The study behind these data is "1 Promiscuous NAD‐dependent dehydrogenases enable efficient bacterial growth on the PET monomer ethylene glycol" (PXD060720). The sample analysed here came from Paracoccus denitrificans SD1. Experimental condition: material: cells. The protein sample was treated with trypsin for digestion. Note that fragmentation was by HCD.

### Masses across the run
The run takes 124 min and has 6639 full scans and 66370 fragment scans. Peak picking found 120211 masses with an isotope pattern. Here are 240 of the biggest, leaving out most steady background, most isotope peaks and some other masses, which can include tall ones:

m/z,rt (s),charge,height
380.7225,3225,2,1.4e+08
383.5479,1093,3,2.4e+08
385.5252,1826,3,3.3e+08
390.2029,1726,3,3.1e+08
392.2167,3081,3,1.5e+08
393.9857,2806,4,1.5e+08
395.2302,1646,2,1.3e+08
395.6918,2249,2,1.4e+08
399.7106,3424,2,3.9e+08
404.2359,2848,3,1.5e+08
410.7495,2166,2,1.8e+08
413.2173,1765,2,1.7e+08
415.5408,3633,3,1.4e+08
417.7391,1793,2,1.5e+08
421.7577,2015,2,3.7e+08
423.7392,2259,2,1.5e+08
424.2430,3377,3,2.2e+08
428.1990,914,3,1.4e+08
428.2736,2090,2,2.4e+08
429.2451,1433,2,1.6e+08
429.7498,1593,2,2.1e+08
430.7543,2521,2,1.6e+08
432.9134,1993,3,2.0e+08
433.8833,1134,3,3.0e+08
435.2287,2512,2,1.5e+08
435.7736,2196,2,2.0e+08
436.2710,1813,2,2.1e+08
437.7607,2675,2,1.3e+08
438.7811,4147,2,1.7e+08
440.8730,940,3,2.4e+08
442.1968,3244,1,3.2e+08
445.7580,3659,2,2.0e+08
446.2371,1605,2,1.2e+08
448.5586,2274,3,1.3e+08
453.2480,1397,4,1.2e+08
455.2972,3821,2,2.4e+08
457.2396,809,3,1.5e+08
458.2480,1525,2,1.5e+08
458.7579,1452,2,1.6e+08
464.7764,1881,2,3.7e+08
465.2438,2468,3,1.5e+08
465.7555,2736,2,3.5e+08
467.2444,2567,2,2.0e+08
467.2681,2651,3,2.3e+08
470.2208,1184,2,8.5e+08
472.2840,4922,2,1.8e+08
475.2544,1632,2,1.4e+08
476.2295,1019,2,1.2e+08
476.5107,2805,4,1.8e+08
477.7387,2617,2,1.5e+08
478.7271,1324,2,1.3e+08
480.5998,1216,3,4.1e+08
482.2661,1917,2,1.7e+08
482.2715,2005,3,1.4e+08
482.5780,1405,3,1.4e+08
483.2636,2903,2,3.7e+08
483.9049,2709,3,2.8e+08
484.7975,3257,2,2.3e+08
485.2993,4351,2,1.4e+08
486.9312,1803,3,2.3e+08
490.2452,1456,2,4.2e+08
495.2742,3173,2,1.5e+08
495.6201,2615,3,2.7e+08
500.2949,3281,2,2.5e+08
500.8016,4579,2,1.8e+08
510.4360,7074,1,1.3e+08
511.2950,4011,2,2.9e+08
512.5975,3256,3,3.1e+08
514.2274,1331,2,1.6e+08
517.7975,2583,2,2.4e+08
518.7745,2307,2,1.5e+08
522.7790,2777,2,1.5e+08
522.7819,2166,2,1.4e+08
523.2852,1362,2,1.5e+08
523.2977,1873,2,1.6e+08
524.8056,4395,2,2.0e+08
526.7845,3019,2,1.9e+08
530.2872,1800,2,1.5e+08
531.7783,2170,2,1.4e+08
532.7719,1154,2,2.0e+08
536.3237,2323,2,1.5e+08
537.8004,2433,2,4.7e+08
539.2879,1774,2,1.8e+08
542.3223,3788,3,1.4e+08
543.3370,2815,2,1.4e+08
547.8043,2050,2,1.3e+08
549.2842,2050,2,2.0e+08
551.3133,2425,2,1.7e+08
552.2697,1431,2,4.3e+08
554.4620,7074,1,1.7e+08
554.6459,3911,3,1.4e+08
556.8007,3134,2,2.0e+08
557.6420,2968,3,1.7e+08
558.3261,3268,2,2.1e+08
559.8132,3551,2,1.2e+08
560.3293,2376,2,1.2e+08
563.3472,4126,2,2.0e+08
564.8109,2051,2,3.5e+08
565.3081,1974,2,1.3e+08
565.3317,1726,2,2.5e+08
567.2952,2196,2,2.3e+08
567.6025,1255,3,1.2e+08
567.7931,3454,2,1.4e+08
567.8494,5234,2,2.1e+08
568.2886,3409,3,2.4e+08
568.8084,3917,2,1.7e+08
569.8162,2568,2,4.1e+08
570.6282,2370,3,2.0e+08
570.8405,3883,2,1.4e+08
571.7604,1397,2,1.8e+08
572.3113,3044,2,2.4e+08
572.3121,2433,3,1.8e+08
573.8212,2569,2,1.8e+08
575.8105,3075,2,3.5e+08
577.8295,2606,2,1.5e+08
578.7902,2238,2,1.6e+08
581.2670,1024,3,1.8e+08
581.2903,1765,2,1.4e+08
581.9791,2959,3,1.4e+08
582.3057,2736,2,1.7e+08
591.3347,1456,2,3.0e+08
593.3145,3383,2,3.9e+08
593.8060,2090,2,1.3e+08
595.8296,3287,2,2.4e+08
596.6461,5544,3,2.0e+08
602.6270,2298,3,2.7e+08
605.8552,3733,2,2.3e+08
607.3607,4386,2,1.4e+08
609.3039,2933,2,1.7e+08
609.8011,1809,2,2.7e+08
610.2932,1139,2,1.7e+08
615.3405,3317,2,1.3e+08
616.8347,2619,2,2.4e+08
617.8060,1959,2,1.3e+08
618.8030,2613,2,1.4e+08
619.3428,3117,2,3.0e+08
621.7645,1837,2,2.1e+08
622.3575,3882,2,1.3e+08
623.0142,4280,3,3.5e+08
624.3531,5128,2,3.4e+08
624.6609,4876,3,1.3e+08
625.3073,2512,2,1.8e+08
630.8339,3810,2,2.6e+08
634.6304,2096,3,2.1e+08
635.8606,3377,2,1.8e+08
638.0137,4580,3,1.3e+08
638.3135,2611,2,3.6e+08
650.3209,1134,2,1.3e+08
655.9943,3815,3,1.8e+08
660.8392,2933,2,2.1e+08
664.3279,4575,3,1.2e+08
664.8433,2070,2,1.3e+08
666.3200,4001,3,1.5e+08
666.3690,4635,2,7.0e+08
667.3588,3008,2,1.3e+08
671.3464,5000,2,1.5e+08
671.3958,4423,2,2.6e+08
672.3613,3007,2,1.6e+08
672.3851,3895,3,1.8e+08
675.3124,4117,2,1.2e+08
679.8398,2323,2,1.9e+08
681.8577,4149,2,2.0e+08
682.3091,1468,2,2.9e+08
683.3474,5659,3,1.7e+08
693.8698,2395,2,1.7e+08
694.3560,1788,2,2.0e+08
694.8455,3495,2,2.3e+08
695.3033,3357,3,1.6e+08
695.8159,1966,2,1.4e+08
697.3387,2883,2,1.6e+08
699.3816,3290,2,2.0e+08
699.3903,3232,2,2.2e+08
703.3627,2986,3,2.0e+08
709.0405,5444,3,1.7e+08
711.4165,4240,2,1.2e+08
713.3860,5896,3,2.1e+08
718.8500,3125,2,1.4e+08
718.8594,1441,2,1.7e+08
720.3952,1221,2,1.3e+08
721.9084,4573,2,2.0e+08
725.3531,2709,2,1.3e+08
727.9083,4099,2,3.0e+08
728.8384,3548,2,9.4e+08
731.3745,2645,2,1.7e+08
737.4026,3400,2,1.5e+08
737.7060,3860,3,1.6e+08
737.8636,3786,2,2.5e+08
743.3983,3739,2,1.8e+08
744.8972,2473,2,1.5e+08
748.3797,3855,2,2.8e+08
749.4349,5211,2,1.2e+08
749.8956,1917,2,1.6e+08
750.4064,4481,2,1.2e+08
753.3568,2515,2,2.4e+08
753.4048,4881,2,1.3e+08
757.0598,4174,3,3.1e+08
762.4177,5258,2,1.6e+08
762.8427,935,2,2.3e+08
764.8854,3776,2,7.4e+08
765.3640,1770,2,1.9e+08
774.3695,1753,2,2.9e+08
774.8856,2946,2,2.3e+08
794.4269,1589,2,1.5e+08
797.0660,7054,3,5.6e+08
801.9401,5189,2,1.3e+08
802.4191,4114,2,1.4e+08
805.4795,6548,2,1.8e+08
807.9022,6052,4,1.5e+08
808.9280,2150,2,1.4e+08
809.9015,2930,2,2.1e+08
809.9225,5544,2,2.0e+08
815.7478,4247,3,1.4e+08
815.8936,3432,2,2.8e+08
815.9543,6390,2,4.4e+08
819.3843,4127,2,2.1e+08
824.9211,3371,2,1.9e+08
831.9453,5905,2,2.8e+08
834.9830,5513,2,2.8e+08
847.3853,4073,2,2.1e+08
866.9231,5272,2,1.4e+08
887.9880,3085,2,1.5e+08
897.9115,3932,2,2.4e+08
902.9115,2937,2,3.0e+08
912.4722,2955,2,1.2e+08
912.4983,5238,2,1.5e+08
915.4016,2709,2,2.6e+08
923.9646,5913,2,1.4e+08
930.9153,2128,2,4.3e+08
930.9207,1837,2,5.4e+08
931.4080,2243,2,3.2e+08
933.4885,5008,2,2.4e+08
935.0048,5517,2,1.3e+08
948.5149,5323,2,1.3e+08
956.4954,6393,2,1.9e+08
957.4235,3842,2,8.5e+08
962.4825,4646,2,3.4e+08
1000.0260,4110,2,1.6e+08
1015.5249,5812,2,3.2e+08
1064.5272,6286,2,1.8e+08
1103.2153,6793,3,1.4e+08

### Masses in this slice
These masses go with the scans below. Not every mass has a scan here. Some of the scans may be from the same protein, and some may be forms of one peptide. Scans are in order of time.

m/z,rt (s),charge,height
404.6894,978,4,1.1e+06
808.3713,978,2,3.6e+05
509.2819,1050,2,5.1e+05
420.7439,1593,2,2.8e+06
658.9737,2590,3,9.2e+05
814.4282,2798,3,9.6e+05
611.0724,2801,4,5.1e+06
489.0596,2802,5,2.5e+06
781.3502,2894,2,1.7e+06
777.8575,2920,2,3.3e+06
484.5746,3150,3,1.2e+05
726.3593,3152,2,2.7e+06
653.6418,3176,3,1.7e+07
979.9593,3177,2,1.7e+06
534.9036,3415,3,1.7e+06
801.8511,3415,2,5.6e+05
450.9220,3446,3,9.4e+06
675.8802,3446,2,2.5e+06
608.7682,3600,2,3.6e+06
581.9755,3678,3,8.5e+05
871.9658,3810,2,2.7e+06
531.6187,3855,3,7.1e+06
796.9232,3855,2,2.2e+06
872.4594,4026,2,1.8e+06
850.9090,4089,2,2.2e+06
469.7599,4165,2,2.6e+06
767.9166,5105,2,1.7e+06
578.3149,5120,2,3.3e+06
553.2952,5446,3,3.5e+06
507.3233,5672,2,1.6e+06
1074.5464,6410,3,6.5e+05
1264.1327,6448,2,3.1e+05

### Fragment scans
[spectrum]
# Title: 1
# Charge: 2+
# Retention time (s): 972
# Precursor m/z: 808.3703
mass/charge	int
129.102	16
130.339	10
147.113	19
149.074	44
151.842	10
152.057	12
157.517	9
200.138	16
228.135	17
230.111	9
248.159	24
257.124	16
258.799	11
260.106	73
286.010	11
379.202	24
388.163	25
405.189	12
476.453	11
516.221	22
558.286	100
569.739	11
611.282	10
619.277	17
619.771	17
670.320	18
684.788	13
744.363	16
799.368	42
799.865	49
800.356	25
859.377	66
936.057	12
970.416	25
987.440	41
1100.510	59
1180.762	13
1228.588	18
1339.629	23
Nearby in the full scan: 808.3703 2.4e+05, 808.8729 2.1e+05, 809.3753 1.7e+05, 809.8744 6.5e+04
Peaks accounted for: 147.11 [y1] | 558.29 [y5] | 859.38 [y8] | 987.44 [y9] | 1100.51 [y10] | 1228.59 [y11] | 260.11 [b2] | 388.16 [b3] | 516.22 [b4] | 129.10 [y1-H2O] | 970.42 [y9-NH3] | 1339.63 [y12-NH3] | 670.32 [y12-NH3++] | 799.37 [precursor-H2O++] | 799.87 [precursor-NH3++] | 257.12 [internal QQ]
ID: MQQQLQGDEPANEK (confident, 99%)

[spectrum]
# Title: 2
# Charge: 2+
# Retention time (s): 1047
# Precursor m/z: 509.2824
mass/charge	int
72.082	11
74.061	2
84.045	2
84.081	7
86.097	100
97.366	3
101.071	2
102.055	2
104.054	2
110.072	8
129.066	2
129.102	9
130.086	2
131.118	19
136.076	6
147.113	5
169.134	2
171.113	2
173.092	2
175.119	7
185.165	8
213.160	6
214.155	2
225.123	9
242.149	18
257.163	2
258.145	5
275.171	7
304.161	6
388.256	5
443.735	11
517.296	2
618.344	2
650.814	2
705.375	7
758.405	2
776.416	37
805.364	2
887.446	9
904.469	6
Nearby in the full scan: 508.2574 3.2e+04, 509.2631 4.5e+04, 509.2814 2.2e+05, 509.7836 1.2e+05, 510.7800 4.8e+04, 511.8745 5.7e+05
Peaks accounted for: 147.11 [y1] | 275.17 [y2] | 388.26 [y3] | 517.30 [y4] | 618.34 [y5] | 705.38 [y6] | 776.42 [y7] | 904.47 [y8] | 242.15 [b2] | 129.10 [y1-H2O] | 130.09 [y1-NH3] | 257.16 [y2-H2O] | 258.15 [y2-NH3] | 758.41 [y7-H2O] | 887.45 [y8-NH3] | 443.74 [y8-H2O++] | 225.12 [b2-NH3] | 214.16 [a2] | 74.06 [T immonium] | 84.05 [E-H2O immonium] | 84.08 [K-NH3 immonium] | 86.10 [L/I immonium] | 101.07 [Q immonium] | 102.06 [E immonium]
ID: IQASTELQK (confident, 99%)

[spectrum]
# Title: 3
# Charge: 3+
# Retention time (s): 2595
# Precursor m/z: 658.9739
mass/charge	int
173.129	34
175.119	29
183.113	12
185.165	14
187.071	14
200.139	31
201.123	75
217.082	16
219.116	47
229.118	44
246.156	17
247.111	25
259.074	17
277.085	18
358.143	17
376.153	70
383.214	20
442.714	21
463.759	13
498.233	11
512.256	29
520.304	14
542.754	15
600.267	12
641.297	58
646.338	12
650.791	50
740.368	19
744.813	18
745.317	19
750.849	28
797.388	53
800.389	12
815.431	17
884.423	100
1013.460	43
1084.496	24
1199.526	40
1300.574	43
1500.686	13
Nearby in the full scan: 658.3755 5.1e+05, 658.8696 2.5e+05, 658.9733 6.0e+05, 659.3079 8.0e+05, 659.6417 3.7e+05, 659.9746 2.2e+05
Peaks accounted for: 175.12 [y1] | 246.16 [y2] | 383.21 [y3] | 512.26 [y4] | 641.30 [y5] | 740.37 [y6] | 797.39 [y7] | 884.42 [y8] | 442.71 [y8++] | 1013.46 [y9] | 1084.50 [y10] | 542.75 [y10++] | 1199.53 [y11] | 600.27 [y11++] | 1300.57 [y12] | 650.79 [y12++] | 1500.69 [y14] | 750.85 [y14++] | 800.39 [y15++] | 229.12 [b2] | 376.15 [b3] | 498.23 [y9-H2O++] | 358.14 [b3-H2O] | 201.12 [a2] | 187.07 [internal DA] | 217.08 [internal TD] | 219.12 [internal M(ox)V-CO] | 247.11 [internal M(ox)V] | 259.07 [internal EM(ox)-H2O] | 277.09 [internal EM(ox)]
ID: VEM(ox)VSITDAESGVEEHAR (confident, 99%)

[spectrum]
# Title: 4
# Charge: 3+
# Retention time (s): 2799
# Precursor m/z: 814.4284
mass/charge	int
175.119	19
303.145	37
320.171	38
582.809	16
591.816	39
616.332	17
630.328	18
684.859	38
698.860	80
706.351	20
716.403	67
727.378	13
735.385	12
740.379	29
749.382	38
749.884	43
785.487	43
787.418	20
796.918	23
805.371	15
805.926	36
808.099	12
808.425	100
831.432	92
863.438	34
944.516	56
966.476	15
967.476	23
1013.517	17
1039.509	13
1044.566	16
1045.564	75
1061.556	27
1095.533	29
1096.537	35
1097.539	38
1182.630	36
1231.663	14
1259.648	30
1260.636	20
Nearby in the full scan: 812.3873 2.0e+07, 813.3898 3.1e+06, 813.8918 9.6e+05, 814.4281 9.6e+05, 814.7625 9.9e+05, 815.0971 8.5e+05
Peaks accounted for: 175.12 [y1] | 716.40 [y8] | 831.43 [y9] | 944.52 [y10] | 1045.56 [y11] | 1182.63 [y12] | 591.82 [y12++] | 1061.56 [y22++] | 320.17 [b2] | 787.42 [b8] | 1013.52 [b10] | 1259.65 [b12] | 630.33 [b12++] | 698.86 [b13++] | 749.38 [b14++] | 805.93 [b15++] | 863.44 [b16++] | 582.81 [y12-H2O++] | 303.15 [b2-NH3] | 740.38 [b14-H2O++] | 796.92 [b15-H2O++] | 1231.66 [a12] | 808.43 [precursor-H2O+++] | 749.88 [b14++ M+1]
ID: YRPAGGGKPEFVHTLN(deam)GSGLAVGR (probable, 90%)

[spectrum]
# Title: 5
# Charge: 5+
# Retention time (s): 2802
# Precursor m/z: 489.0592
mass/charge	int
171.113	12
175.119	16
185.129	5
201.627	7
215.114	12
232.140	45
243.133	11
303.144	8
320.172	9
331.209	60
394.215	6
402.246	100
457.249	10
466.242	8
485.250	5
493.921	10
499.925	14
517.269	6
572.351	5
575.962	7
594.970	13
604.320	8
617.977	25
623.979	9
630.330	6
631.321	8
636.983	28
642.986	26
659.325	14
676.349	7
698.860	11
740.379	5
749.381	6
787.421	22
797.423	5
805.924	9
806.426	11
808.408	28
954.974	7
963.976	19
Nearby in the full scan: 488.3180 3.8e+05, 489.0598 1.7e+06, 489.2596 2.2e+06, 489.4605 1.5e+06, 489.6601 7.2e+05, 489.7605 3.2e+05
The same neutral mass as scan 4, in a different charge state and at about the same time. Recurring here: scan 4's b2, b8, b12++, b13++, b14++, b15++ and y1.
Peaks accounted for: 175.12 [y1] | 232.14 [y2] | 331.21 [y3] | 402.25 [y4] | 201.63 [y4++] | 572.35 [y6] | 320.17 [b2] | 659.33 [b7] | 787.42 [b8] | 394.22 [b8++] | 630.33 [b12++] | 698.86 [b13++] | 466.24 [b13+++] | 749.38 [b14++] | 499.93 [b14+++] | 805.92 [b15++] | 575.96 [b16+++] | 594.97 [b17+++] | 623.98 [b18+++] | 963.98 [b19++] | 642.99 [b19+++] | 215.11 [y2-NH3] | 303.14 [b2-NH3] | 740.38 [b14-H2O++] | 954.97 [b19-H2O++] | 171.11 [internal GL] | 185.13 [internal LA] | 485.25 [internal FVHT] | 806.43 [b15++ M+1]
ID: YRPAGGGKPEFVHTLN(deam)GSGLAVGR (probable, 95%)

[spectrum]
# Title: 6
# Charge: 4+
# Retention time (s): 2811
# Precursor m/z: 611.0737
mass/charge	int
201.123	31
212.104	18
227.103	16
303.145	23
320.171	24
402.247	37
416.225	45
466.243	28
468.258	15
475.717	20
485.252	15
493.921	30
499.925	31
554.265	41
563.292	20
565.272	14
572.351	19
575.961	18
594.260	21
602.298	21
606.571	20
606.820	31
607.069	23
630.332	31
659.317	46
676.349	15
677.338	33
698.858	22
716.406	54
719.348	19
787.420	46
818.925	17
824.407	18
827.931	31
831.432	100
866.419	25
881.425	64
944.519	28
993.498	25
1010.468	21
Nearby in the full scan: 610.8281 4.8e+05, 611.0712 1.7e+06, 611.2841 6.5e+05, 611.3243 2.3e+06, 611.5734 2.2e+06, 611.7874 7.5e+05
The same neutral mass as scan 4, at another charge and at about the same time. Recurring here: that scan's b2, b8, b12++, b13++, y8, y9 and y10.
Peaks accounted for: 402.25 [y4] | 572.35 [y6] | 716.41 [y8] | 831.43 [y9] | 944.52 [y10] | 827.93 [y16++] | 320.17 [b2] | 602.30 [b6] | 787.42 [b8] | 630.33 [b12++] | 698.86 [b13++] | 466.24 [b13+++] | 499.93 [b14+++] | 575.96 [b16+++] | 818.93 [y16-H2O++] | 303.15 [b2-NH3] | 606.57 [precursor-H2O++++] | 606.82 [precursor-NH3++++] | 227.10 [internal PE] | 468.26 [internal PAGGGK] | 485.25 [internal FVHT] | 607.07 [precursor-NH3++++ M+1]
ID: YRPAGGGKPEFVHTLN(deam)GSGLAVGR (probable, 90%)

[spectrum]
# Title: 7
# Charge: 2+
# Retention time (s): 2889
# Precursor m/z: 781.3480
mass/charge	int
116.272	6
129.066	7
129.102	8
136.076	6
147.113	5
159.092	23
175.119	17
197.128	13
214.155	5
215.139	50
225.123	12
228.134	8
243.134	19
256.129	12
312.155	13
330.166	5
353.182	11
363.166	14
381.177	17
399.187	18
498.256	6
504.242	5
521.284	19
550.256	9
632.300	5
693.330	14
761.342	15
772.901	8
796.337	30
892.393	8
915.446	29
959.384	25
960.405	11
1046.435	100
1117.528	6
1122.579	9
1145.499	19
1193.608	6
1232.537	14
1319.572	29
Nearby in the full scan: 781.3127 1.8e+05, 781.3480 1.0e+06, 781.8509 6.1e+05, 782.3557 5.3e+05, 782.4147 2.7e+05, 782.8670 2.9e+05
Peaks accounted for: 175.12 [y1] | 521.28 [y4] | 693.33 [y6] | 796.34 [y7] | 1046.44 [y9] | 1145.50 [y10] | 1232.54 [y11] | 1319.57 [y12] | 243.13 [b2] | 330.17 [b3] | 225.12 [b2-H2O] | 312.16 [b3-H2O] | 399.19 [b4-H2O] | 498.26 [b5-H2O] | 215.14 [a2] | 136.08 [Y immonium]
ID: EISSVSYCGDFQAR (probable, 90%)

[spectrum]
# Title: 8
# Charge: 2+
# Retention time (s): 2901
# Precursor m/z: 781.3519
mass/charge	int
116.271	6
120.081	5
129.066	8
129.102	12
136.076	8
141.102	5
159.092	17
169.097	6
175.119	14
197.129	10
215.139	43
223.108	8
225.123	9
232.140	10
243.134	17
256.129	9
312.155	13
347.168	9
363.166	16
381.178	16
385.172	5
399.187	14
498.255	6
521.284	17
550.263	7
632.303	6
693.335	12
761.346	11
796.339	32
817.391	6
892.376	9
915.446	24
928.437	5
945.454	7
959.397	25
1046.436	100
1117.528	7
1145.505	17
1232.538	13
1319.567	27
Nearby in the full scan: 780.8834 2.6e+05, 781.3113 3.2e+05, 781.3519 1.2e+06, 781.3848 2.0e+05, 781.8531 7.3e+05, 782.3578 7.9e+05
The same precursor as scan 7 and at about the same time. The peaks in common include that scan's y1, y4, y6, y7, y9, y10, y11 and y12.
Peaks accounted for: 175.12 [y1] | 521.28 [y4] | 693.34 [y6] | 796.34 [y7] | 959.40 [y8] | 1046.44 [y9] | 1145.51 [y10] | 1232.54 [y11] | 1319.57 [y12] | 243.13 [b2] | 225.12 [b2-H2O] | 312.16 [b3-H2O] | 399.19 [b4-H2O] | 498.26 [b5-H2O] | 215.14 [a2] | 120.08 [F immonium] | 136.08 [Y immonium]
ID: EISSVSYCGDFQAR (probable, 90%)

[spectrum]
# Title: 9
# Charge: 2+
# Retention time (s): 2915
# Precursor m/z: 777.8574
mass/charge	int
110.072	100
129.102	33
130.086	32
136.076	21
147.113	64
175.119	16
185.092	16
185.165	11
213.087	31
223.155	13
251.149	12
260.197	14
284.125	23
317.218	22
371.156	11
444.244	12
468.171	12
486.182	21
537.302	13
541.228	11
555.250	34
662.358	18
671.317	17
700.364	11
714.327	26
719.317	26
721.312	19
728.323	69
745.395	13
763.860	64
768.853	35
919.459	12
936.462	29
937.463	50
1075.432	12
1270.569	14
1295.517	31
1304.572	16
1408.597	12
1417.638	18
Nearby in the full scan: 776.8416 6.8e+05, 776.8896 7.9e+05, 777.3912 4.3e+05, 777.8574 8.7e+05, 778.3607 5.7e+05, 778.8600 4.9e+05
Peaks accounted for: no ion series assigned
ID: unidentified

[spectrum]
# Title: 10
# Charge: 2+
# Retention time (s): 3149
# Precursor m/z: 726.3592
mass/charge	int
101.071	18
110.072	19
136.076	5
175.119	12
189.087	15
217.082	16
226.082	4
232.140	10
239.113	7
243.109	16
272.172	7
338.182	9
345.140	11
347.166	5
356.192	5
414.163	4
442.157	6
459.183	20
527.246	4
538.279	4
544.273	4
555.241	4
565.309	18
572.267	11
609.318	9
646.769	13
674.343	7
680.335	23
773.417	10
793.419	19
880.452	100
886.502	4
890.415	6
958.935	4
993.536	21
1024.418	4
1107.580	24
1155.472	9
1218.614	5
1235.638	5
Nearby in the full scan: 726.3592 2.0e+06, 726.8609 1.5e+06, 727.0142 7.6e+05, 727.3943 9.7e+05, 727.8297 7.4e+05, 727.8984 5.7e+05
Peaks accounted for: 175.12 [y1] | 338.18 [y2] | 565.31 [y4] | 680.34 [y5] | 793.42 [y6] | 880.45 [y7] | 993.54 [y8] | 1107.58 [y9] | 1235.64 [y10] | 217.08 [b2] | 345.14 [b3] | 459.18 [b4] | 572.27 [b5] | 1218.61 [y10-NH3] | 609.32 [y10-H2O++] | 442.16 [b4-NH3] | 555.24 [b5-NH3] | 189.09 [a2] | 544.27 [a5] | 243.11 [internal QN] | 356.19 [internal QNI] | 101.07 [Q immonium] | 136.08 [Y immonium]
ID: SEQNISIDNLYR (confident, 99%)

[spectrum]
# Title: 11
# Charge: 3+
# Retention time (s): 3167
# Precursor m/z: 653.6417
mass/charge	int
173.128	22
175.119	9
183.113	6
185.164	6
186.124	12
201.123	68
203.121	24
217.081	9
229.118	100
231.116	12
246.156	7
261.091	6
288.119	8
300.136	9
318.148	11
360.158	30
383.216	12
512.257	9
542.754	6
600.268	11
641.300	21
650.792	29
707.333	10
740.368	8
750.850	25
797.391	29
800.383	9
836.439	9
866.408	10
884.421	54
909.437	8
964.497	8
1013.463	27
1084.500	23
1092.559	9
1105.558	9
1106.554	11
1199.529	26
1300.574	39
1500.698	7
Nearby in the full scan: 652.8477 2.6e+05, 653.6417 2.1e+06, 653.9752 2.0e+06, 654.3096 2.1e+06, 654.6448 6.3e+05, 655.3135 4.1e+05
Against scan 3, this peptide measures about 16.00 Da lighter. Shared peaks include scan 3's y10++, y11, y11++, y12, y12++, y14, y14++ and y15++. Moved by the same mass: scan 3's b3 to 360.16.
Peaks accounted for: 175.12 [y1] | 246.16 [y2] | 383.22 [y3] | 512.26 [y4] | 641.30 [y5] | 740.37 [y6] | 797.39 [y7] | 884.42 [y8] | 1013.46 [y9] | 1084.50 [y10] | 542.75 [y10++] | 1199.53 [y11] | 600.27 [y11++] | 1300.57 [y12] | 650.79 [y12++] | 707.33 [y13++] | 1500.70 [y14] | 750.85 [y14++] | 800.38 [y15++] | 229.12 [b2] | 360.16 [b3] | 866.41 [y8-H2O] | 201.12 [a2] | 203.12 [internal MV-CO] | 217.08 [internal TD] | 231.12 [internal MV] | 261.09 [internal EM] | 288.12 [internal TDA] | 300.14 [internal MVS-H2O] | 318.15 [internal MVS]
ID: VEMVSITDAESGVEEHAR (confident, 99%)

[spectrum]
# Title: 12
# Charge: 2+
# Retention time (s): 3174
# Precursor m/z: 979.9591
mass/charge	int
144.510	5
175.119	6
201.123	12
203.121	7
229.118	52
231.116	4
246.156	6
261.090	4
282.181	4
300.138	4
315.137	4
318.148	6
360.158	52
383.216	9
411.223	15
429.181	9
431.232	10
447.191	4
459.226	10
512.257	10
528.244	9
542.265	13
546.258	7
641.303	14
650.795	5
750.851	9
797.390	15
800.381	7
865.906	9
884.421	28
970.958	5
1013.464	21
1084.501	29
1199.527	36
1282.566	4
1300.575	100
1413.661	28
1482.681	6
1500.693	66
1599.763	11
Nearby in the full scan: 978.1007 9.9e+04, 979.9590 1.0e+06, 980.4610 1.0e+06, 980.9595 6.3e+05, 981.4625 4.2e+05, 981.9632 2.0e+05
The same neutral mass as scan 11, at another charge and at about the same time. Shared peaks include scan 11's y9, y10, y11, y12, y12++, y14, y14++ and y15++.
Peaks accounted for: 175.12 [y1] | 246.16 [y2] | 383.22 [y3] | 512.26 [y4] | 641.30 [y5] | 797.39 [y7] | 884.42 [y8] | 1013.46 [y9] | 1084.50 [y10] | 1199.53 [y11] | 1300.58 [y12] | 650.80 [y12++] | 1413.66 [y13] | 1500.69 [y14] | 750.85 [y14++] | 1599.76 [y15] | 800.38 [y15++] | 865.91 [y16++] | 229.12 [b2] | 360.16 [b3] | 459.23 [b4] | 546.26 [b5] | 1282.57 [y12-H2O] | 1482.68 [y14-H2O] | 528.24 [b5-H2O] | 201.12 [a2] | 431.23 [a4] | 970.96 [precursor-H2O++] | 203.12 [internal MV-CO] | 231.12 [internal MV] | 261.09 [internal EM] | 300.14 [internal MVS-H2O] | 318.15 [internal MVS] | 447.19 [internal EMVS]
ID: VEMVSITDAESGVEEHAR (confident, 99%)

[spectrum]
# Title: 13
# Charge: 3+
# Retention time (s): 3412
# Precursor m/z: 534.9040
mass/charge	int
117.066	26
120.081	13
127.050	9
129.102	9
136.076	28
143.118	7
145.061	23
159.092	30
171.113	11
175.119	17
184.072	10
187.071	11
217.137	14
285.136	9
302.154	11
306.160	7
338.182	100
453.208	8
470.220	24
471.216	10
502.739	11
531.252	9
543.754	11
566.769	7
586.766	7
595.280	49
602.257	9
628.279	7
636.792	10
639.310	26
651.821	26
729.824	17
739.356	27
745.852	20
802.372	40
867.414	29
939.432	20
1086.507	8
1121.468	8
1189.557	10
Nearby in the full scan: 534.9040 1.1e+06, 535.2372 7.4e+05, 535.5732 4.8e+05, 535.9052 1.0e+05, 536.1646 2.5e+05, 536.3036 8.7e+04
Peaks accounted for: 175.12 [y1] | 338.18 [y2] | 453.21 [y3] | 639.31 [y5] | 802.37 [y6] | 939.43 [y7] | 470.22 [y7++] | 1086.51 [y8] | 543.75 [y8++] | 636.79 [y9++] | 729.82 [y11++] | 145.06 [b2] | 628.28 [y9-NH3++] | 127.05 [b2-H2O] | 184.07 [b3-H2O] | 117.07 [a2] | 187.07 [internal GE] | 285.14 [internal FH] | 471.22 [internal WFH] | 120.08 [F immonium] | 136.08 [Y immonium] | 159.09 [W immonium]
ID: GSGEWFHYSVDYR (confident, 99%)

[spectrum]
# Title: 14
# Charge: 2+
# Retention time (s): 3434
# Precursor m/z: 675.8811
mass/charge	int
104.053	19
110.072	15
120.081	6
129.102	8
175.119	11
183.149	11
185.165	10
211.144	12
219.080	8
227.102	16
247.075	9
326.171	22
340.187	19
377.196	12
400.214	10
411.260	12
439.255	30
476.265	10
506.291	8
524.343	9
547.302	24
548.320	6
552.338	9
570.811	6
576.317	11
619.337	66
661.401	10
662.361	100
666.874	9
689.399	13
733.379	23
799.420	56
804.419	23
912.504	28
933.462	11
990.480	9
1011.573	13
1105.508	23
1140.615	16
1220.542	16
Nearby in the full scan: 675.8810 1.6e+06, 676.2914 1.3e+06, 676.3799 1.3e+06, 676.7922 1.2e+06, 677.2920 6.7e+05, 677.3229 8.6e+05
Peaks accounted for: 175.12 [y1] | 662.36 [y6] | 799.42 [y7] | 400.21 [y7++] | 912.50 [y8] | 1011.57 [y9] | 506.29 [y9++] | 1140.62 [y10] | 570.81 [y10++] | 619.34 [y11++] | 211.14 [b2] | 340.19 [b3] | 439.26 [b4] | 552.34 [b5] | 689.40 [b6] | 183.15 [a2] | 411.26 [a4] | 524.34 [a5] | 661.40 [a6] | 666.87 [precursor-H2O++] | 227.10 [internal PE] | 326.17 [internal PEV] | 576.32 [internal PEVLH] | 110.07 [H immonium]
ID: LPEVLHPYLGGR (confident, 99%)
Likely co-fragmented peptide: MDDGEAWAVAMR/2 at m/z 676.29, with 247.08 [b2] | 377.20 [y3] | 476.27 [y4] | 547.30 [y5] | 733.38 [y6] | 804.42 [y7] | 933.46 [y8] | 990.48 [y9] | 1105.51 [y10] | 1220.54 [y11]

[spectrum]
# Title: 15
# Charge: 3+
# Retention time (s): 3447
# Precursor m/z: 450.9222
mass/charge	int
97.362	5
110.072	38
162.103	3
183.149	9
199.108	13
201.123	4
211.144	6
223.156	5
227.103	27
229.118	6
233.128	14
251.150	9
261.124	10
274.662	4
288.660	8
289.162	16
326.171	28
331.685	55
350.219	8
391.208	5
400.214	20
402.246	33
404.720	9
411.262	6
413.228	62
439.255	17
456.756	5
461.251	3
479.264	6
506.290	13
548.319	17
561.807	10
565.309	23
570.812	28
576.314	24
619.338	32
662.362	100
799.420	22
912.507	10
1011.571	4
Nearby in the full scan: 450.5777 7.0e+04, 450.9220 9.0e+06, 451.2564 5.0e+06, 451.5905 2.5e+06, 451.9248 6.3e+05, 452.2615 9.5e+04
Same neutral mass as scan 14, at another charge and at about the same time. The peaks in common include that scan's y6, y7, y7++, y8, y9, y9++, y10++ and y11++.
Peaks accounted for: 289.16 [y3] | 402.25 [y4] | 565.31 [y5] | 662.36 [y6] | 331.69 [y6++] | 799.42 [y7] | 400.21 [y7++] | 912.51 [y8] | 456.76 [y8++] | 1011.57 [y9] | 506.29 [y9++] | 570.81 [y10++] | 619.34 [y11++] | 413.23 [y11+++] | 211.14 [b2] | 439.26 [b4] | 561.81 [y10-H2O++] | 183.15 [a2] | 411.26 [a4] | 199.11 [internal PE-CO] | 201.12 [internal EV-CO] | 223.16 [internal LH-CO] | 227.10 [internal PE] | 229.12 [internal EV] | 233.13 [internal PY-CO] | 251.15 [internal LH] | 261.12 [internal PY] | 326.17 [internal PEV] | 350.22 [internal VLH] | 479.26 [internal EVLH] | 576.31 [internal PEVLH] | 110.07 [H immonium]
ID: LPEVLHPYLGGR (confident, 99%)

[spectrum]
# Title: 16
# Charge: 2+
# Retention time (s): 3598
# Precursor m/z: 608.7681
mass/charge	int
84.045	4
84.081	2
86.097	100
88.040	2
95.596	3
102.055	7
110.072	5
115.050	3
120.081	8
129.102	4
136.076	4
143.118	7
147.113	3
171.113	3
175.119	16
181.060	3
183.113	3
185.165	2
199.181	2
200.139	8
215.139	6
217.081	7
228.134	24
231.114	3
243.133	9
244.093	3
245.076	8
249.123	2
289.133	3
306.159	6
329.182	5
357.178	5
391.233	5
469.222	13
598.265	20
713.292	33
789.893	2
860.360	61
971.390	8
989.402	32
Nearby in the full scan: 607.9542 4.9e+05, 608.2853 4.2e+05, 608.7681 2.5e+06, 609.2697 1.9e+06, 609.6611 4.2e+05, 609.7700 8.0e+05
Peaks accounted for: 175.12 [y1] | 306.16 [y2] | 469.22 [y3] | 598.27 [y4] | 713.29 [y5] | 860.36 [y6] | 989.40 [y7] | 115.05 [b2] | 228.13 [b3] | 357.18 [b4] | 289.13 [y2-NH3] | 971.39 [y7-H2O] | 200.14 [a3] | 329.18 [a4] | 143.12 [internal GL-CO] | 171.11 [internal GL] | 215.14 [internal LE-CO] | 217.08 [internal DE-CO] | 243.13 [internal LE] | 245.08 [internal DE] | 84.05 [E-H2O immonium] | 86.10 [L/I immonium] | 88.04 [D immonium] | 102.06 [E immonium] | 120.08 [F immonium] | 136.08 [Y immonium]
ID: GGLEFDEYMR (confident, 99%)

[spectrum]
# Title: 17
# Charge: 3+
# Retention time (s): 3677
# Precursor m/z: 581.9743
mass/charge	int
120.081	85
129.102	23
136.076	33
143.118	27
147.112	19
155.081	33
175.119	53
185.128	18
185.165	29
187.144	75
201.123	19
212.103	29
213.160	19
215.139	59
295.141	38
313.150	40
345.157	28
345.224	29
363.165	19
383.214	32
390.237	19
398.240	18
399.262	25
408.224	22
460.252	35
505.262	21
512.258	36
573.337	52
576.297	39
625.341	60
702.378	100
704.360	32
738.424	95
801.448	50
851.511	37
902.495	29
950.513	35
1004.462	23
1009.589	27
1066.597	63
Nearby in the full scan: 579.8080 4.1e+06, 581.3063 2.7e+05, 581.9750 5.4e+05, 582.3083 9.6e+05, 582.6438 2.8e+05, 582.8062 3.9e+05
Peaks accounted for: 147.11 [y1] | 390.24 [y4] | 505.26 [y5] | 576.30 [y6] | 704.36 [y7] | 1004.46 [y10] | 215.14 [b2] | 399.26 [b4] | 129.10 [y1-H2O] | 187.14 [a2]
ID: TLIAVLEN(deam)GQQADGSVK (probable, 95%)

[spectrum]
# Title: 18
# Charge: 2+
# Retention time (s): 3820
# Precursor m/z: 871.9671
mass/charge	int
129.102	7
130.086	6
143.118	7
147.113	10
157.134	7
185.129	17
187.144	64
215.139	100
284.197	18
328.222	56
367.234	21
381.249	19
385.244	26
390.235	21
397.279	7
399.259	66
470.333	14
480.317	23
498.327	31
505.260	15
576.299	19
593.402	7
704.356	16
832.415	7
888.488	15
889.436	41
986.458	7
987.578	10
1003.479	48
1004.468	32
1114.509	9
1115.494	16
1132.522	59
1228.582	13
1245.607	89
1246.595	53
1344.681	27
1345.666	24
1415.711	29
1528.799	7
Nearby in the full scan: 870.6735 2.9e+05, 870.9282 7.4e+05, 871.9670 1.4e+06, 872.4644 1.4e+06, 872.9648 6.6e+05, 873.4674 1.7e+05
Compared with scan 17, the neutral mass is about 0.98 Da lighter. Shared peaks include that scan's b2, b4, y1, y4, y5, y6 and y7. Shifted by that mass: that scan's y10 to 1003.48.
Peaks accounted for: 147.11 [y1] | 390.24 [y4] | 505.26 [y5] | 576.30 [y6] | 704.36 [y7] | 832.42 [y8] | 889.44 [y9] | 1003.48 [y10] | 1132.52 [y11] | 1245.61 [y12] | 1344.68 [y13] | 1415.71 [y14] | 1528.80 [y15] | 215.14 [b2] | 328.22 [b3] | 399.26 [b4] | 498.33 [b5] | 129.10 [y1-H2O] | 130.09 [y1-NH3] | 986.46 [y10-NH3] | 1114.51 [y11-H2O] | 1115.49 [y11-NH3] | 1228.58 [y12-NH3] | 381.25 [b4-H2O] | 480.32 [b5-H2O] | 593.40 [b6-H2O] | 187.14 [a2] | 470.33 [a5] | 157.13 [internal IA-CO] | 185.13 [internal IA] | 284.20 [internal IAV] | 397.28 [internal LIAV]
ID: TLIAVLENGQQADGSVK (confident, 99%)

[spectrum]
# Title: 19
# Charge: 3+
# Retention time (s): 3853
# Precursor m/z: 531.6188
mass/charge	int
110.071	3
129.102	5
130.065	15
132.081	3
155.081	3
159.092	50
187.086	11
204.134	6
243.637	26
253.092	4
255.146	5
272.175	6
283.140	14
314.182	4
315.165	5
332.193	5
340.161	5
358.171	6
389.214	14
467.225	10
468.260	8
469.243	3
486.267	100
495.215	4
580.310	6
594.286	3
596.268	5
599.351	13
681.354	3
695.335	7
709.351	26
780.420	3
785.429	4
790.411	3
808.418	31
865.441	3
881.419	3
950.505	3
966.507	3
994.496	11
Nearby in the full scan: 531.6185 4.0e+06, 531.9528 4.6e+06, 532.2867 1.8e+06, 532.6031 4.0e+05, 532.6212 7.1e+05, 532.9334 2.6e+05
Peaks accounted for: 204.13 [y2] | 332.19 [y3] | 389.21 [y4] | 486.27 [y5] | 243.64 [y5++] | 599.35 [y6] | 785.43 [y7] | 467.23 [b4] | 580.31 [b5] | 709.35 [b6] | 808.42 [b7] | 994.50 [b8] | 129.10 [y1-H2O] | 314.18 [y3-H2O] | 315.17 [y3-NH3] | 469.24 [y5-NH3] | 790.41 [b7-H2O] | 681.35 [a6] | 780.42 [a7] | 966.51 [a8] | 155.08 [internal PG] | 253.09 [internal HD] | 283.14 [internal PGQ] | 340.16 [internal PGQG] | 495.22 [internal HDLE] | 110.07 [H immonium] | 159.09 [W immonium]
ID: ITHDLEVWLPGQGK (confident, 99%)

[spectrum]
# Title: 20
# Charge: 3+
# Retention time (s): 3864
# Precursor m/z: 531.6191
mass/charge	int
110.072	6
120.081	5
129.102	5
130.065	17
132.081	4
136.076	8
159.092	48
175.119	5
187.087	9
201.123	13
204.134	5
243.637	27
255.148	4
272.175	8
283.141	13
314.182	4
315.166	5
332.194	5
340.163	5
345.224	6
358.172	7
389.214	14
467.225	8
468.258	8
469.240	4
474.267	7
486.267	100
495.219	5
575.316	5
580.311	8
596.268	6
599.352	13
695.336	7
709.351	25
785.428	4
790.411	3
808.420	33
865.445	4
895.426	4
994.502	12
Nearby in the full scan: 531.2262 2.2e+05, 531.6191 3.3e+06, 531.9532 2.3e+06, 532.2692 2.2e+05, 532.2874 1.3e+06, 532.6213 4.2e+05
The same precursor as scan 19 and at about the same time. The peaks in common include that scan's b8, y2, y3, y4, y5, y5++, y6 and y7.
Peaks accounted for: 204.13 [y2] | 332.19 [y3] | 389.21 [y4] | 486.27 [y5] | 243.64 [y5++] | 599.35 [y6] | 785.43 [y7] | 467.23 [b4] | 580.31 [b5] | 709.35 [b6] | 808.42 [b7] | 994.50 [b8] | 129.10 [y1-H2O] | 314.18 [y3-H2O] | 315.17 [y3-NH3] | 469.24 [y5-NH3] | 790.41 [b7-H2O] | 283.14 [internal PGQ] | 340.16 [internal PGQG] | 495.22 [internal HDLE] | 110.07 [H immonium] | 159.09 [W immonium]
ID: ITHDLEVWLPGQGK (confident, 99%)

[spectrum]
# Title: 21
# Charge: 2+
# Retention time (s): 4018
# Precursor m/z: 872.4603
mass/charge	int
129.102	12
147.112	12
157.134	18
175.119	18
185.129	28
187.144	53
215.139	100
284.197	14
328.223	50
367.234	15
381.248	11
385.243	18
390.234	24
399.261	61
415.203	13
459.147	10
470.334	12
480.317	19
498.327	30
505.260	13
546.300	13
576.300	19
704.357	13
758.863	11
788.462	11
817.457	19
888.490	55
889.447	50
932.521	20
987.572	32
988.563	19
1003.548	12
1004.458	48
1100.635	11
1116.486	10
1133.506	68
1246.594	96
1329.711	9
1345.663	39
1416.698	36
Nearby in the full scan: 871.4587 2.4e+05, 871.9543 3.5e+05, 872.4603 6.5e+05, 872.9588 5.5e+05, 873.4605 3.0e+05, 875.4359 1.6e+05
The same neutral mass as scan 17, in a different charge state, but 6 min later. Shared peaks include that scan's b2, b4, y1, y4, y5, y6, y7 and y10.
Peaks accounted for: 147.11 [y1] | 390.23 [y4] | 505.26 [y5] | 576.30 [y6] | 704.36 [y7] | 889.45 [y9] | 1004.46 [y10] | 1133.51 [y11] | 1246.59 [y12] | 1345.66 [y13] | 1416.70 [y14] | 215.14 [b2] | 328.22 [b3] | 399.26 [b4] | 498.33 [b5] | 129.10 [y1-H2O] | 1116.49 [y11-NH3] | 381.25 [b4-H2O] | 480.32 [b5-H2O] | 187.14 [a2] | 470.33 [a5] | 157.13 [internal IA-CO] | 185.13 [internal IA] | 284.20 [internal IAV]
ID: TLIAVLEN(deam)GQQADGSVK (confident, 99%)

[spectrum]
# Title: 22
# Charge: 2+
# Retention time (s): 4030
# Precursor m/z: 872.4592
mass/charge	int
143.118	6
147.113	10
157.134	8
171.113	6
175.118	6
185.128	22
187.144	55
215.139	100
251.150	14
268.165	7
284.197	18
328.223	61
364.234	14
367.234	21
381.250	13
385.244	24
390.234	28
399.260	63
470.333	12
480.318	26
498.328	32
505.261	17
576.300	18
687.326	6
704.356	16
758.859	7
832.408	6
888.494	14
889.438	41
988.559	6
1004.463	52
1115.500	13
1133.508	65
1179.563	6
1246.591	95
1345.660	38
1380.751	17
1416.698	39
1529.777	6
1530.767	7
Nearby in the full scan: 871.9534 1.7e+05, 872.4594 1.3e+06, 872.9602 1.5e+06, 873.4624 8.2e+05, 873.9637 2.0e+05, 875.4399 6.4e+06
The same precursor as scan 21 and at about the same time. Shared peaks include scan 21's y6, y7, y9, y10, y11, y12, y13 and y14.
Peaks accounted for: 147.11 [y1] | 390.23 [y4] | 505.26 [y5] | 576.30 [y6] | 704.36 [y7] | 832.41 [y8] | 889.44 [y9] | 1004.46 [y10] | 1133.51 [y11] | 1246.59 [y12] | 1345.66 [y13] | 1416.70 [y14] | 1529.78 [y15] | 215.14 [b2] | 328.22 [b3] | 399.26 [b4] | 498.33 [b5] | 687.33 [y7-NH3] | 1115.50 [y11-H2O] | 381.25 [b4-H2O] | 480.32 [b5-H2O] | 187.14 [a2] | 470.33 [a5] | 143.12 [internal AV-CO] | 157.13 [internal IA-CO] | 171.11 [internal AV] | 185.13 [internal IA] | 284.20 [internal IAV] | 1530.77 [y15 M+1]
ID: TLIAVLEN(deam)GQQADGSVK (confident, 99%)

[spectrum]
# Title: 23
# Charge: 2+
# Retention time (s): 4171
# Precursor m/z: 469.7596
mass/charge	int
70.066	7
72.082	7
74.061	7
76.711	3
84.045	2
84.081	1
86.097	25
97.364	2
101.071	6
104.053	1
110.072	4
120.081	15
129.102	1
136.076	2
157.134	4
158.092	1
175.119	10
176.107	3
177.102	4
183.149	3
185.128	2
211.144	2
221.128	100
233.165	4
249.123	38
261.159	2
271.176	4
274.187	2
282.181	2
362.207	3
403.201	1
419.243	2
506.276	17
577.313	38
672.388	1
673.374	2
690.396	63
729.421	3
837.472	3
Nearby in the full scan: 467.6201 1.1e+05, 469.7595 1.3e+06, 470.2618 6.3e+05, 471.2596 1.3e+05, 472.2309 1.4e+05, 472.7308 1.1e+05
Peaks accounted for: 175.12 [y1] | 419.24 [y3] | 506.28 [y4] | 577.31 [y5] | 690.40 [y6] | 837.47 [y7] | 249.12 [b2] | 362.21 [b3] | 158.09 [y1-NH3] | 271.18 [y2-NH3] | 672.39 [y6-H2O] | 673.37 [y6-NH3] | 74.06 [a1] | 221.13 [a2] | 157.13 [internal LA-CO] | 185.13 [internal LA] | 233.17 [internal FL-CO] | 261.16 [internal FL] | 403.20 [internal LASM] | 86.10 [L/I immonium] | 104.05 [M immonium] | 120.08 [F immonium]
ID: TFLASMLR (confident, 99%)

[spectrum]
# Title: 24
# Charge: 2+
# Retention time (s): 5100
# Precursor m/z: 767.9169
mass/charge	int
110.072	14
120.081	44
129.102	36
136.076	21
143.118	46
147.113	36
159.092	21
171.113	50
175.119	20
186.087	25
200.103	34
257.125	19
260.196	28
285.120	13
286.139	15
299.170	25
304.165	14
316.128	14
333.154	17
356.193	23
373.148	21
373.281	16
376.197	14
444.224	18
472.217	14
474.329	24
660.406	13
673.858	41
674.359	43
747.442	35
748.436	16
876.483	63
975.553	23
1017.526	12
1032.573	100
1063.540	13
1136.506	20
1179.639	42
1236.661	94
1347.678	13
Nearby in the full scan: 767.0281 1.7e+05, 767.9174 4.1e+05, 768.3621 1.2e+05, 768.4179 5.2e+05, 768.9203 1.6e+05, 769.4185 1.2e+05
Peaks accounted for: 147.11 [y1] | 260.20 [y2] | 373.28 [y3] | 474.33 [y4] | 660.41 [y5] | 747.44 [y6] | 876.48 [y7] | 975.55 [y8] | 1032.57 [y9] | 1179.64 [y10] | 1236.66 [y11] | 171.11 [b2] | 299.17 [b3] | 356.19 [b4] | 129.10 [y1-H2O] | 673.86 [y12-H2O++] | 143.12 [a2] | 186.09 [internal QG] | 200.10 [internal AQ] | 257.13 [internal AQG] | 286.14 [internal GVE] | 304.17 [internal FGV] | 333.15 [internal QGF] | 120.08 [F immonium] | 159.09 [W immonium] | 674.36 [y12-H2O++ M+1]
ID: VAQGFGVESWTLLK (confident, 99%)

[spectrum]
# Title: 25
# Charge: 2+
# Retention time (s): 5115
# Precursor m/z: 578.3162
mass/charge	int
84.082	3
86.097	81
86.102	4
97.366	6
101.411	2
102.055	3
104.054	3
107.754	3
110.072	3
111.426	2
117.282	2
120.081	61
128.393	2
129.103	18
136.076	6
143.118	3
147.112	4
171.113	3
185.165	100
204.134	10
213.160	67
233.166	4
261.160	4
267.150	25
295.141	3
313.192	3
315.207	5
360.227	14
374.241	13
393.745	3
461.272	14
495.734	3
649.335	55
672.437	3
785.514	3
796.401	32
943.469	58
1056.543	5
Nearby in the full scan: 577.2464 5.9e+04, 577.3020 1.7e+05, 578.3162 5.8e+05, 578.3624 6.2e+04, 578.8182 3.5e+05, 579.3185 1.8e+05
Peaks accounted for: 147.11 [y1] | 204.13 [y2] | 374.24 [y4] | 461.27 [y5] | 649.34 [y7] | 796.40 [y8] | 943.47 [y9] | 1056.54 [y10] | 213.16 [b2] | 360.23 [b3] | 129.10 [y1-H2O] | 185.17 [a2] | 143.12 [internal GL-CO] | 171.11 [internal GL] | 233.17 [internal LF-CO] | 261.16 [internal LF] | 267.15 [internal FF-CO] | 295.14 [internal FF] | 84.08 [K-NH3 immonium] | 86.10 [L/I immonium] | 104.05 [M immonium] | 120.08 [F immonium]
ID: VLFFGMSGLGK (confident, 99%)

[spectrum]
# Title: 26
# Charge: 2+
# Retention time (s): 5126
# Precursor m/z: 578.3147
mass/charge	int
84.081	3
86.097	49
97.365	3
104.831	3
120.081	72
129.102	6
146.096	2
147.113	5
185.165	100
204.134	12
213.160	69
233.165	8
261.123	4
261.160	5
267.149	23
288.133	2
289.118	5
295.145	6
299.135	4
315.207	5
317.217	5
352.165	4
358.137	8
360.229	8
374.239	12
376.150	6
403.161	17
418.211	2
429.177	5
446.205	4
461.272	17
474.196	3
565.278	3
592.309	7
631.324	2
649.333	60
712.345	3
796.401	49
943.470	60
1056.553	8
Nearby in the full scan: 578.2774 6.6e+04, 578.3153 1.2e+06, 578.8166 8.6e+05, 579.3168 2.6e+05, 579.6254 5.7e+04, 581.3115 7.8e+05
Same precursor as scan 25 and at about the same time. The peaks in common include scan 25's y1, y2, y4, y5, y7, y8, y9 and y10.
Peaks accounted for: 147.11 [y1] | 204.13 [y2] | 317.22 [y3] | 374.24 [y4] | 461.27 [y5] | 592.31 [y6] | 649.33 [y7] | 796.40 [y8] | 943.47 [y9] | 1056.55 [y10] | 213.16 [b2] | 360.23 [b3] | 129.10 [y1-H2O] | 631.32 [y7-H2O] | 185.17 [a2] | 233.17 [internal LF-CO] | 261.16 [internal LF] | 267.15 [internal FF-CO] | 295.15 [internal FF] | 352.17 [internal FFG] | 84.08 [K-NH3 immonium] | 86.10 [L/I immonium] | 120.08 [F immonium]
ID: VLFFGMSGLGK (confident, 99%)

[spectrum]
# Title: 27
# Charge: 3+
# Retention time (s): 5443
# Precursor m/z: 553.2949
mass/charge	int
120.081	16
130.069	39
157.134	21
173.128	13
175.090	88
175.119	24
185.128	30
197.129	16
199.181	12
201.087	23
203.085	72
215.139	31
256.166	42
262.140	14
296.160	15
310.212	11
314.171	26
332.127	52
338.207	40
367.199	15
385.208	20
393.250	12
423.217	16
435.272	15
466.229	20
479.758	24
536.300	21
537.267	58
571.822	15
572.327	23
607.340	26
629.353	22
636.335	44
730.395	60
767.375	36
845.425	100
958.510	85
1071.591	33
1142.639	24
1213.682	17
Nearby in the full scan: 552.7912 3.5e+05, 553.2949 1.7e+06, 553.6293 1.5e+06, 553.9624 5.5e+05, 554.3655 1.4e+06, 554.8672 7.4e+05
Peaks accounted for: 175.12 [y1] | 435.27 [y3] | 572.33 [y4] | 629.35 [y5] | 730.40 [y6] | 845.43 [y7] | 423.22 [y7++] | 958.51 [y8] | 479.76 [y8++] | 1071.59 [y9] | 536.30 [y9++] | 1142.64 [y10] | 571.82 [y10++] | 1213.68 [y11] | 607.34 [y11++] | 203.09 [b2] | 332.13 [b3] | 175.09 [a2] | 157.13 [internal IA-CO] | 185.13 [internal IA] | 201.09 [internal AE] | 256.17 [internal IAA] | 296.16 [internal AEI-H2O] | 314.17 [internal AEI] | 385.21 [internal AEIA] | 120.08 [F immonium]
ID: MAEIAALLDTGHFIR (confident, 99%)

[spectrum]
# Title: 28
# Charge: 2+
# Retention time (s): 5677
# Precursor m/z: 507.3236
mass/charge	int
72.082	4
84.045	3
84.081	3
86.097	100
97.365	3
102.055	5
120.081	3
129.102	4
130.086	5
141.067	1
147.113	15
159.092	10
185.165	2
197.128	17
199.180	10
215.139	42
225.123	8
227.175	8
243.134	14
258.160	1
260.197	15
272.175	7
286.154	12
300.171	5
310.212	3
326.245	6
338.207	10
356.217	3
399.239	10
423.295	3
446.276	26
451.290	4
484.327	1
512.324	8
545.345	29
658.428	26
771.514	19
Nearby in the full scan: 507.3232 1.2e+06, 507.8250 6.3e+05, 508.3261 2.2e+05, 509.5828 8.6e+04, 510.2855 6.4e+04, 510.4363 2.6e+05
Peaks accounted for: 147.11 [y1] | 260.20 [y2] | 446.28 [y3] | 545.35 [y4] | 658.43 [y5] | 771.51 [y6] | 243.13 [b2] | 356.22 [b3] | 129.10 [y1-H2O] | 130.09 [y1-NH3] | 225.12 [b2-H2O] | 338.21 [b3-H2O] | 451.29 [b4-H2O] | 102.06 [a1] | 215.14 [a2] | 199.18 [internal LL-CO] | 227.18 [internal LL] | 258.16 [internal VW-CO] | 272.18 [internal WI-CO] | 286.15 [internal VW] | 300.17 [internal WI] | 326.25 [internal LLV] | 399.24 [internal LVW] | 512.32 [internal LLVW] | 72.08 [V immonium] | 84.05 [E-H2O immonium] | 84.08 [K-NH3 immonium] | 86.10 [L/I immonium] | 159.09 [W immonium]
ID: ELLLVWIK (confident, 99%)

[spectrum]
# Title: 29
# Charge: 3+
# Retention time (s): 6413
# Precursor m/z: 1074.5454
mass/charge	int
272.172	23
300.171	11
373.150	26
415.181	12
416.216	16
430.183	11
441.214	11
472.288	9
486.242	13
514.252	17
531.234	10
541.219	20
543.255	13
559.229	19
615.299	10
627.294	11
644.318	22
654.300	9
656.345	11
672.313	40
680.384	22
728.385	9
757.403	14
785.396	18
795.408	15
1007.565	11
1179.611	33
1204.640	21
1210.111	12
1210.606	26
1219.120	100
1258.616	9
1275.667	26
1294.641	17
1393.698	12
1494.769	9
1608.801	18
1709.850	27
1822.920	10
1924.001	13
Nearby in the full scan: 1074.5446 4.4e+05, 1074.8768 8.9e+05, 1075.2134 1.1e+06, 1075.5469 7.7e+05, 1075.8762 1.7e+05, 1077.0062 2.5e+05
Peaks accounted for: 272.17 [y2] | 472.29 [y4] | 680.38 [y6] | 795.41 [y7] | 1007.57 [y9] | 1179.61 [y11] | 1294.64 [y12] | 1393.70 [y13] | 1494.77 [y14] | 1608.80 [y15] | 1709.85 [y16] | 1822.92 [y17] | 1924.00 [y18] | 1219.12 [y23++] | 1275.67 [y24++] | 373.15 [b3] | 559.23 [b4] | 672.31 [b5] | 785.40 [b6] | 1210.11 [y23-H2O++] | 1210.61 [y23-NH3++] | 541.22 [b4-H2O] | 654.30 [b5-H2O] | 531.23 [a4] | 644.32 [a5] | 757.40 [a6] | 300.17 [internal WL] | 415.18 [internal PTSE] | 416.22 [internal TNTV] | 514.25 [internal PTSEV] | 615.30 [internal PTSEVT]
ID: EGWWLIPTSEVTLTNTVN(deam)GDLVDHASLPR (confident, 99%)

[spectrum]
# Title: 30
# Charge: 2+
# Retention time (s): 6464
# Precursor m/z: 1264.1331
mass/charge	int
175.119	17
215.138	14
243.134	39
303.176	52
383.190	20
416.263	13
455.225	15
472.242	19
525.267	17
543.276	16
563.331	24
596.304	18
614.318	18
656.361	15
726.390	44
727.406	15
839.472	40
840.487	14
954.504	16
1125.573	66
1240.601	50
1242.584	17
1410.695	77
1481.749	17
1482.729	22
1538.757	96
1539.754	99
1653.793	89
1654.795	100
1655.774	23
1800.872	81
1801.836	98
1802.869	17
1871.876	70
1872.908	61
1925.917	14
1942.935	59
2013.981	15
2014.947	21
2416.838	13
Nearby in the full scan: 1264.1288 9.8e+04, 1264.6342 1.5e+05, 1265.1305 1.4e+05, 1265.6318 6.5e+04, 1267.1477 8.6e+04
Peaks accounted for: no ion series assigned
ID: unknown

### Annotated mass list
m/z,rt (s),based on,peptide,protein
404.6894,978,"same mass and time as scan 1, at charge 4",MQQQLQGDEPANEK,Uncharacterized protein (A1B1D7)
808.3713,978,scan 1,MQQQLQGDEPANEK,Uncharacterized protein (A1B1D7)
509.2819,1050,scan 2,IQASTELQK,Uncharacterized protein (A1B1D7)
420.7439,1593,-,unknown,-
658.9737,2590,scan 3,VEM(ox)VSITDAESGVEEHAR,serS
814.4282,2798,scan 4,YRPAGGGKPEFVHTLN(deam)GSGLAVGR,serS
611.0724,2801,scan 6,YRPAGGGKPEFVHTLN(deam)GSGLAVGR,serS
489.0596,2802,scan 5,YRPAGGGKPEFVHTLN(deam)GSGLAVGR,serS
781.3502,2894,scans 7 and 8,EISSVSYCGDFQAR,serS
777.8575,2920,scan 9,unknown,-
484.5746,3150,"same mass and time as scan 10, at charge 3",SEQNISIDNLYR,"Transcriptional regulator, XRE family (A1B4P7)"
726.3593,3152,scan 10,SEQNISIDNLYR,"Transcriptional regulator, XRE family (A1B4P7)"
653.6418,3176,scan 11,VEMVSITDAESGVEEHAR,serS
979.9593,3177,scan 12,VEMVSITDAESGVEEHAR,serS
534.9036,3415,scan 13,GSGEWFHYSVDYR,ATPase (A1BAL8)
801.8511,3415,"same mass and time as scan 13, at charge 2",GSGEWFHYSVDYR,ATPase (A1BAL8)
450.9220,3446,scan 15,LPEVLHPYLGGR,serS
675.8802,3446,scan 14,LPEVLHPYLGGR,serS
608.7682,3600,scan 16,GGLEFDEYMR,ATPase (A1BAL8)
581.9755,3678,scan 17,TLIAVLEN(deam)GQQADGSVK,serS
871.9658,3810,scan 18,TLIAVLENGQQADGSVK,serS
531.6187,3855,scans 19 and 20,ITHDLEVWLPGQGK,serS
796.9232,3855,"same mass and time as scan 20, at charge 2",ITHDLEVWLPGQGK,serS
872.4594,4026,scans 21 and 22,TLIAVLEN(deam)GQQADGSVK,serS
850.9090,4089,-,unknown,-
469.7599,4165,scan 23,TFLASMLR,ATPase (A1BAL8)
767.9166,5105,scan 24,VAQGFGVESWTLLK,"Transcriptional regulator, XRE family (A1B4P7)"
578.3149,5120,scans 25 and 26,VLFFGMSGLGK,ATPase (A1BAL8)
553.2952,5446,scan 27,MAEIAALLDTGHFIR,ATPase (A1BAL8)
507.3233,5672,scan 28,ELLLVWIK,ATPase (A1BAL8)
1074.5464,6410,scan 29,EGWWLIPTSEVTLTNTVN(deam)GDLVDHASLPR,serS
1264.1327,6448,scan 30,unknown,-

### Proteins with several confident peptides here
- Scans 1 and 2: 2 peptides of Uncharacterized protein (Pden_1226, A1B1D7). These scans cover residues 1-14 and 148-156 of its 195 residues.
- Scans 3, 4, 5, 6, 7, 8, 11, 12, 14, 15, 17, 18, 19, 20, 21, 22 and 29: 7 peptides of Serine--tRNA ligase (serS, A1B4S2). These scans cover residues 224-252, 284-301, 333-346, 349-362 and 368-420 of its 430 residues.
- Scans 10 and 24: 2 peptides of Transcriptional regulator, XRE family (Pden_2403, A1B4P7). These scans cover residues 48-73 of its 75 residues.
- Scans 13, 16, 23, 25, 26, 27 and 28: 6 peptides of ATPase (Pden_4498, A1BAL8). These scans cover residues 17-48, 108-117, 124-138 and 177-184 of its 300 residues.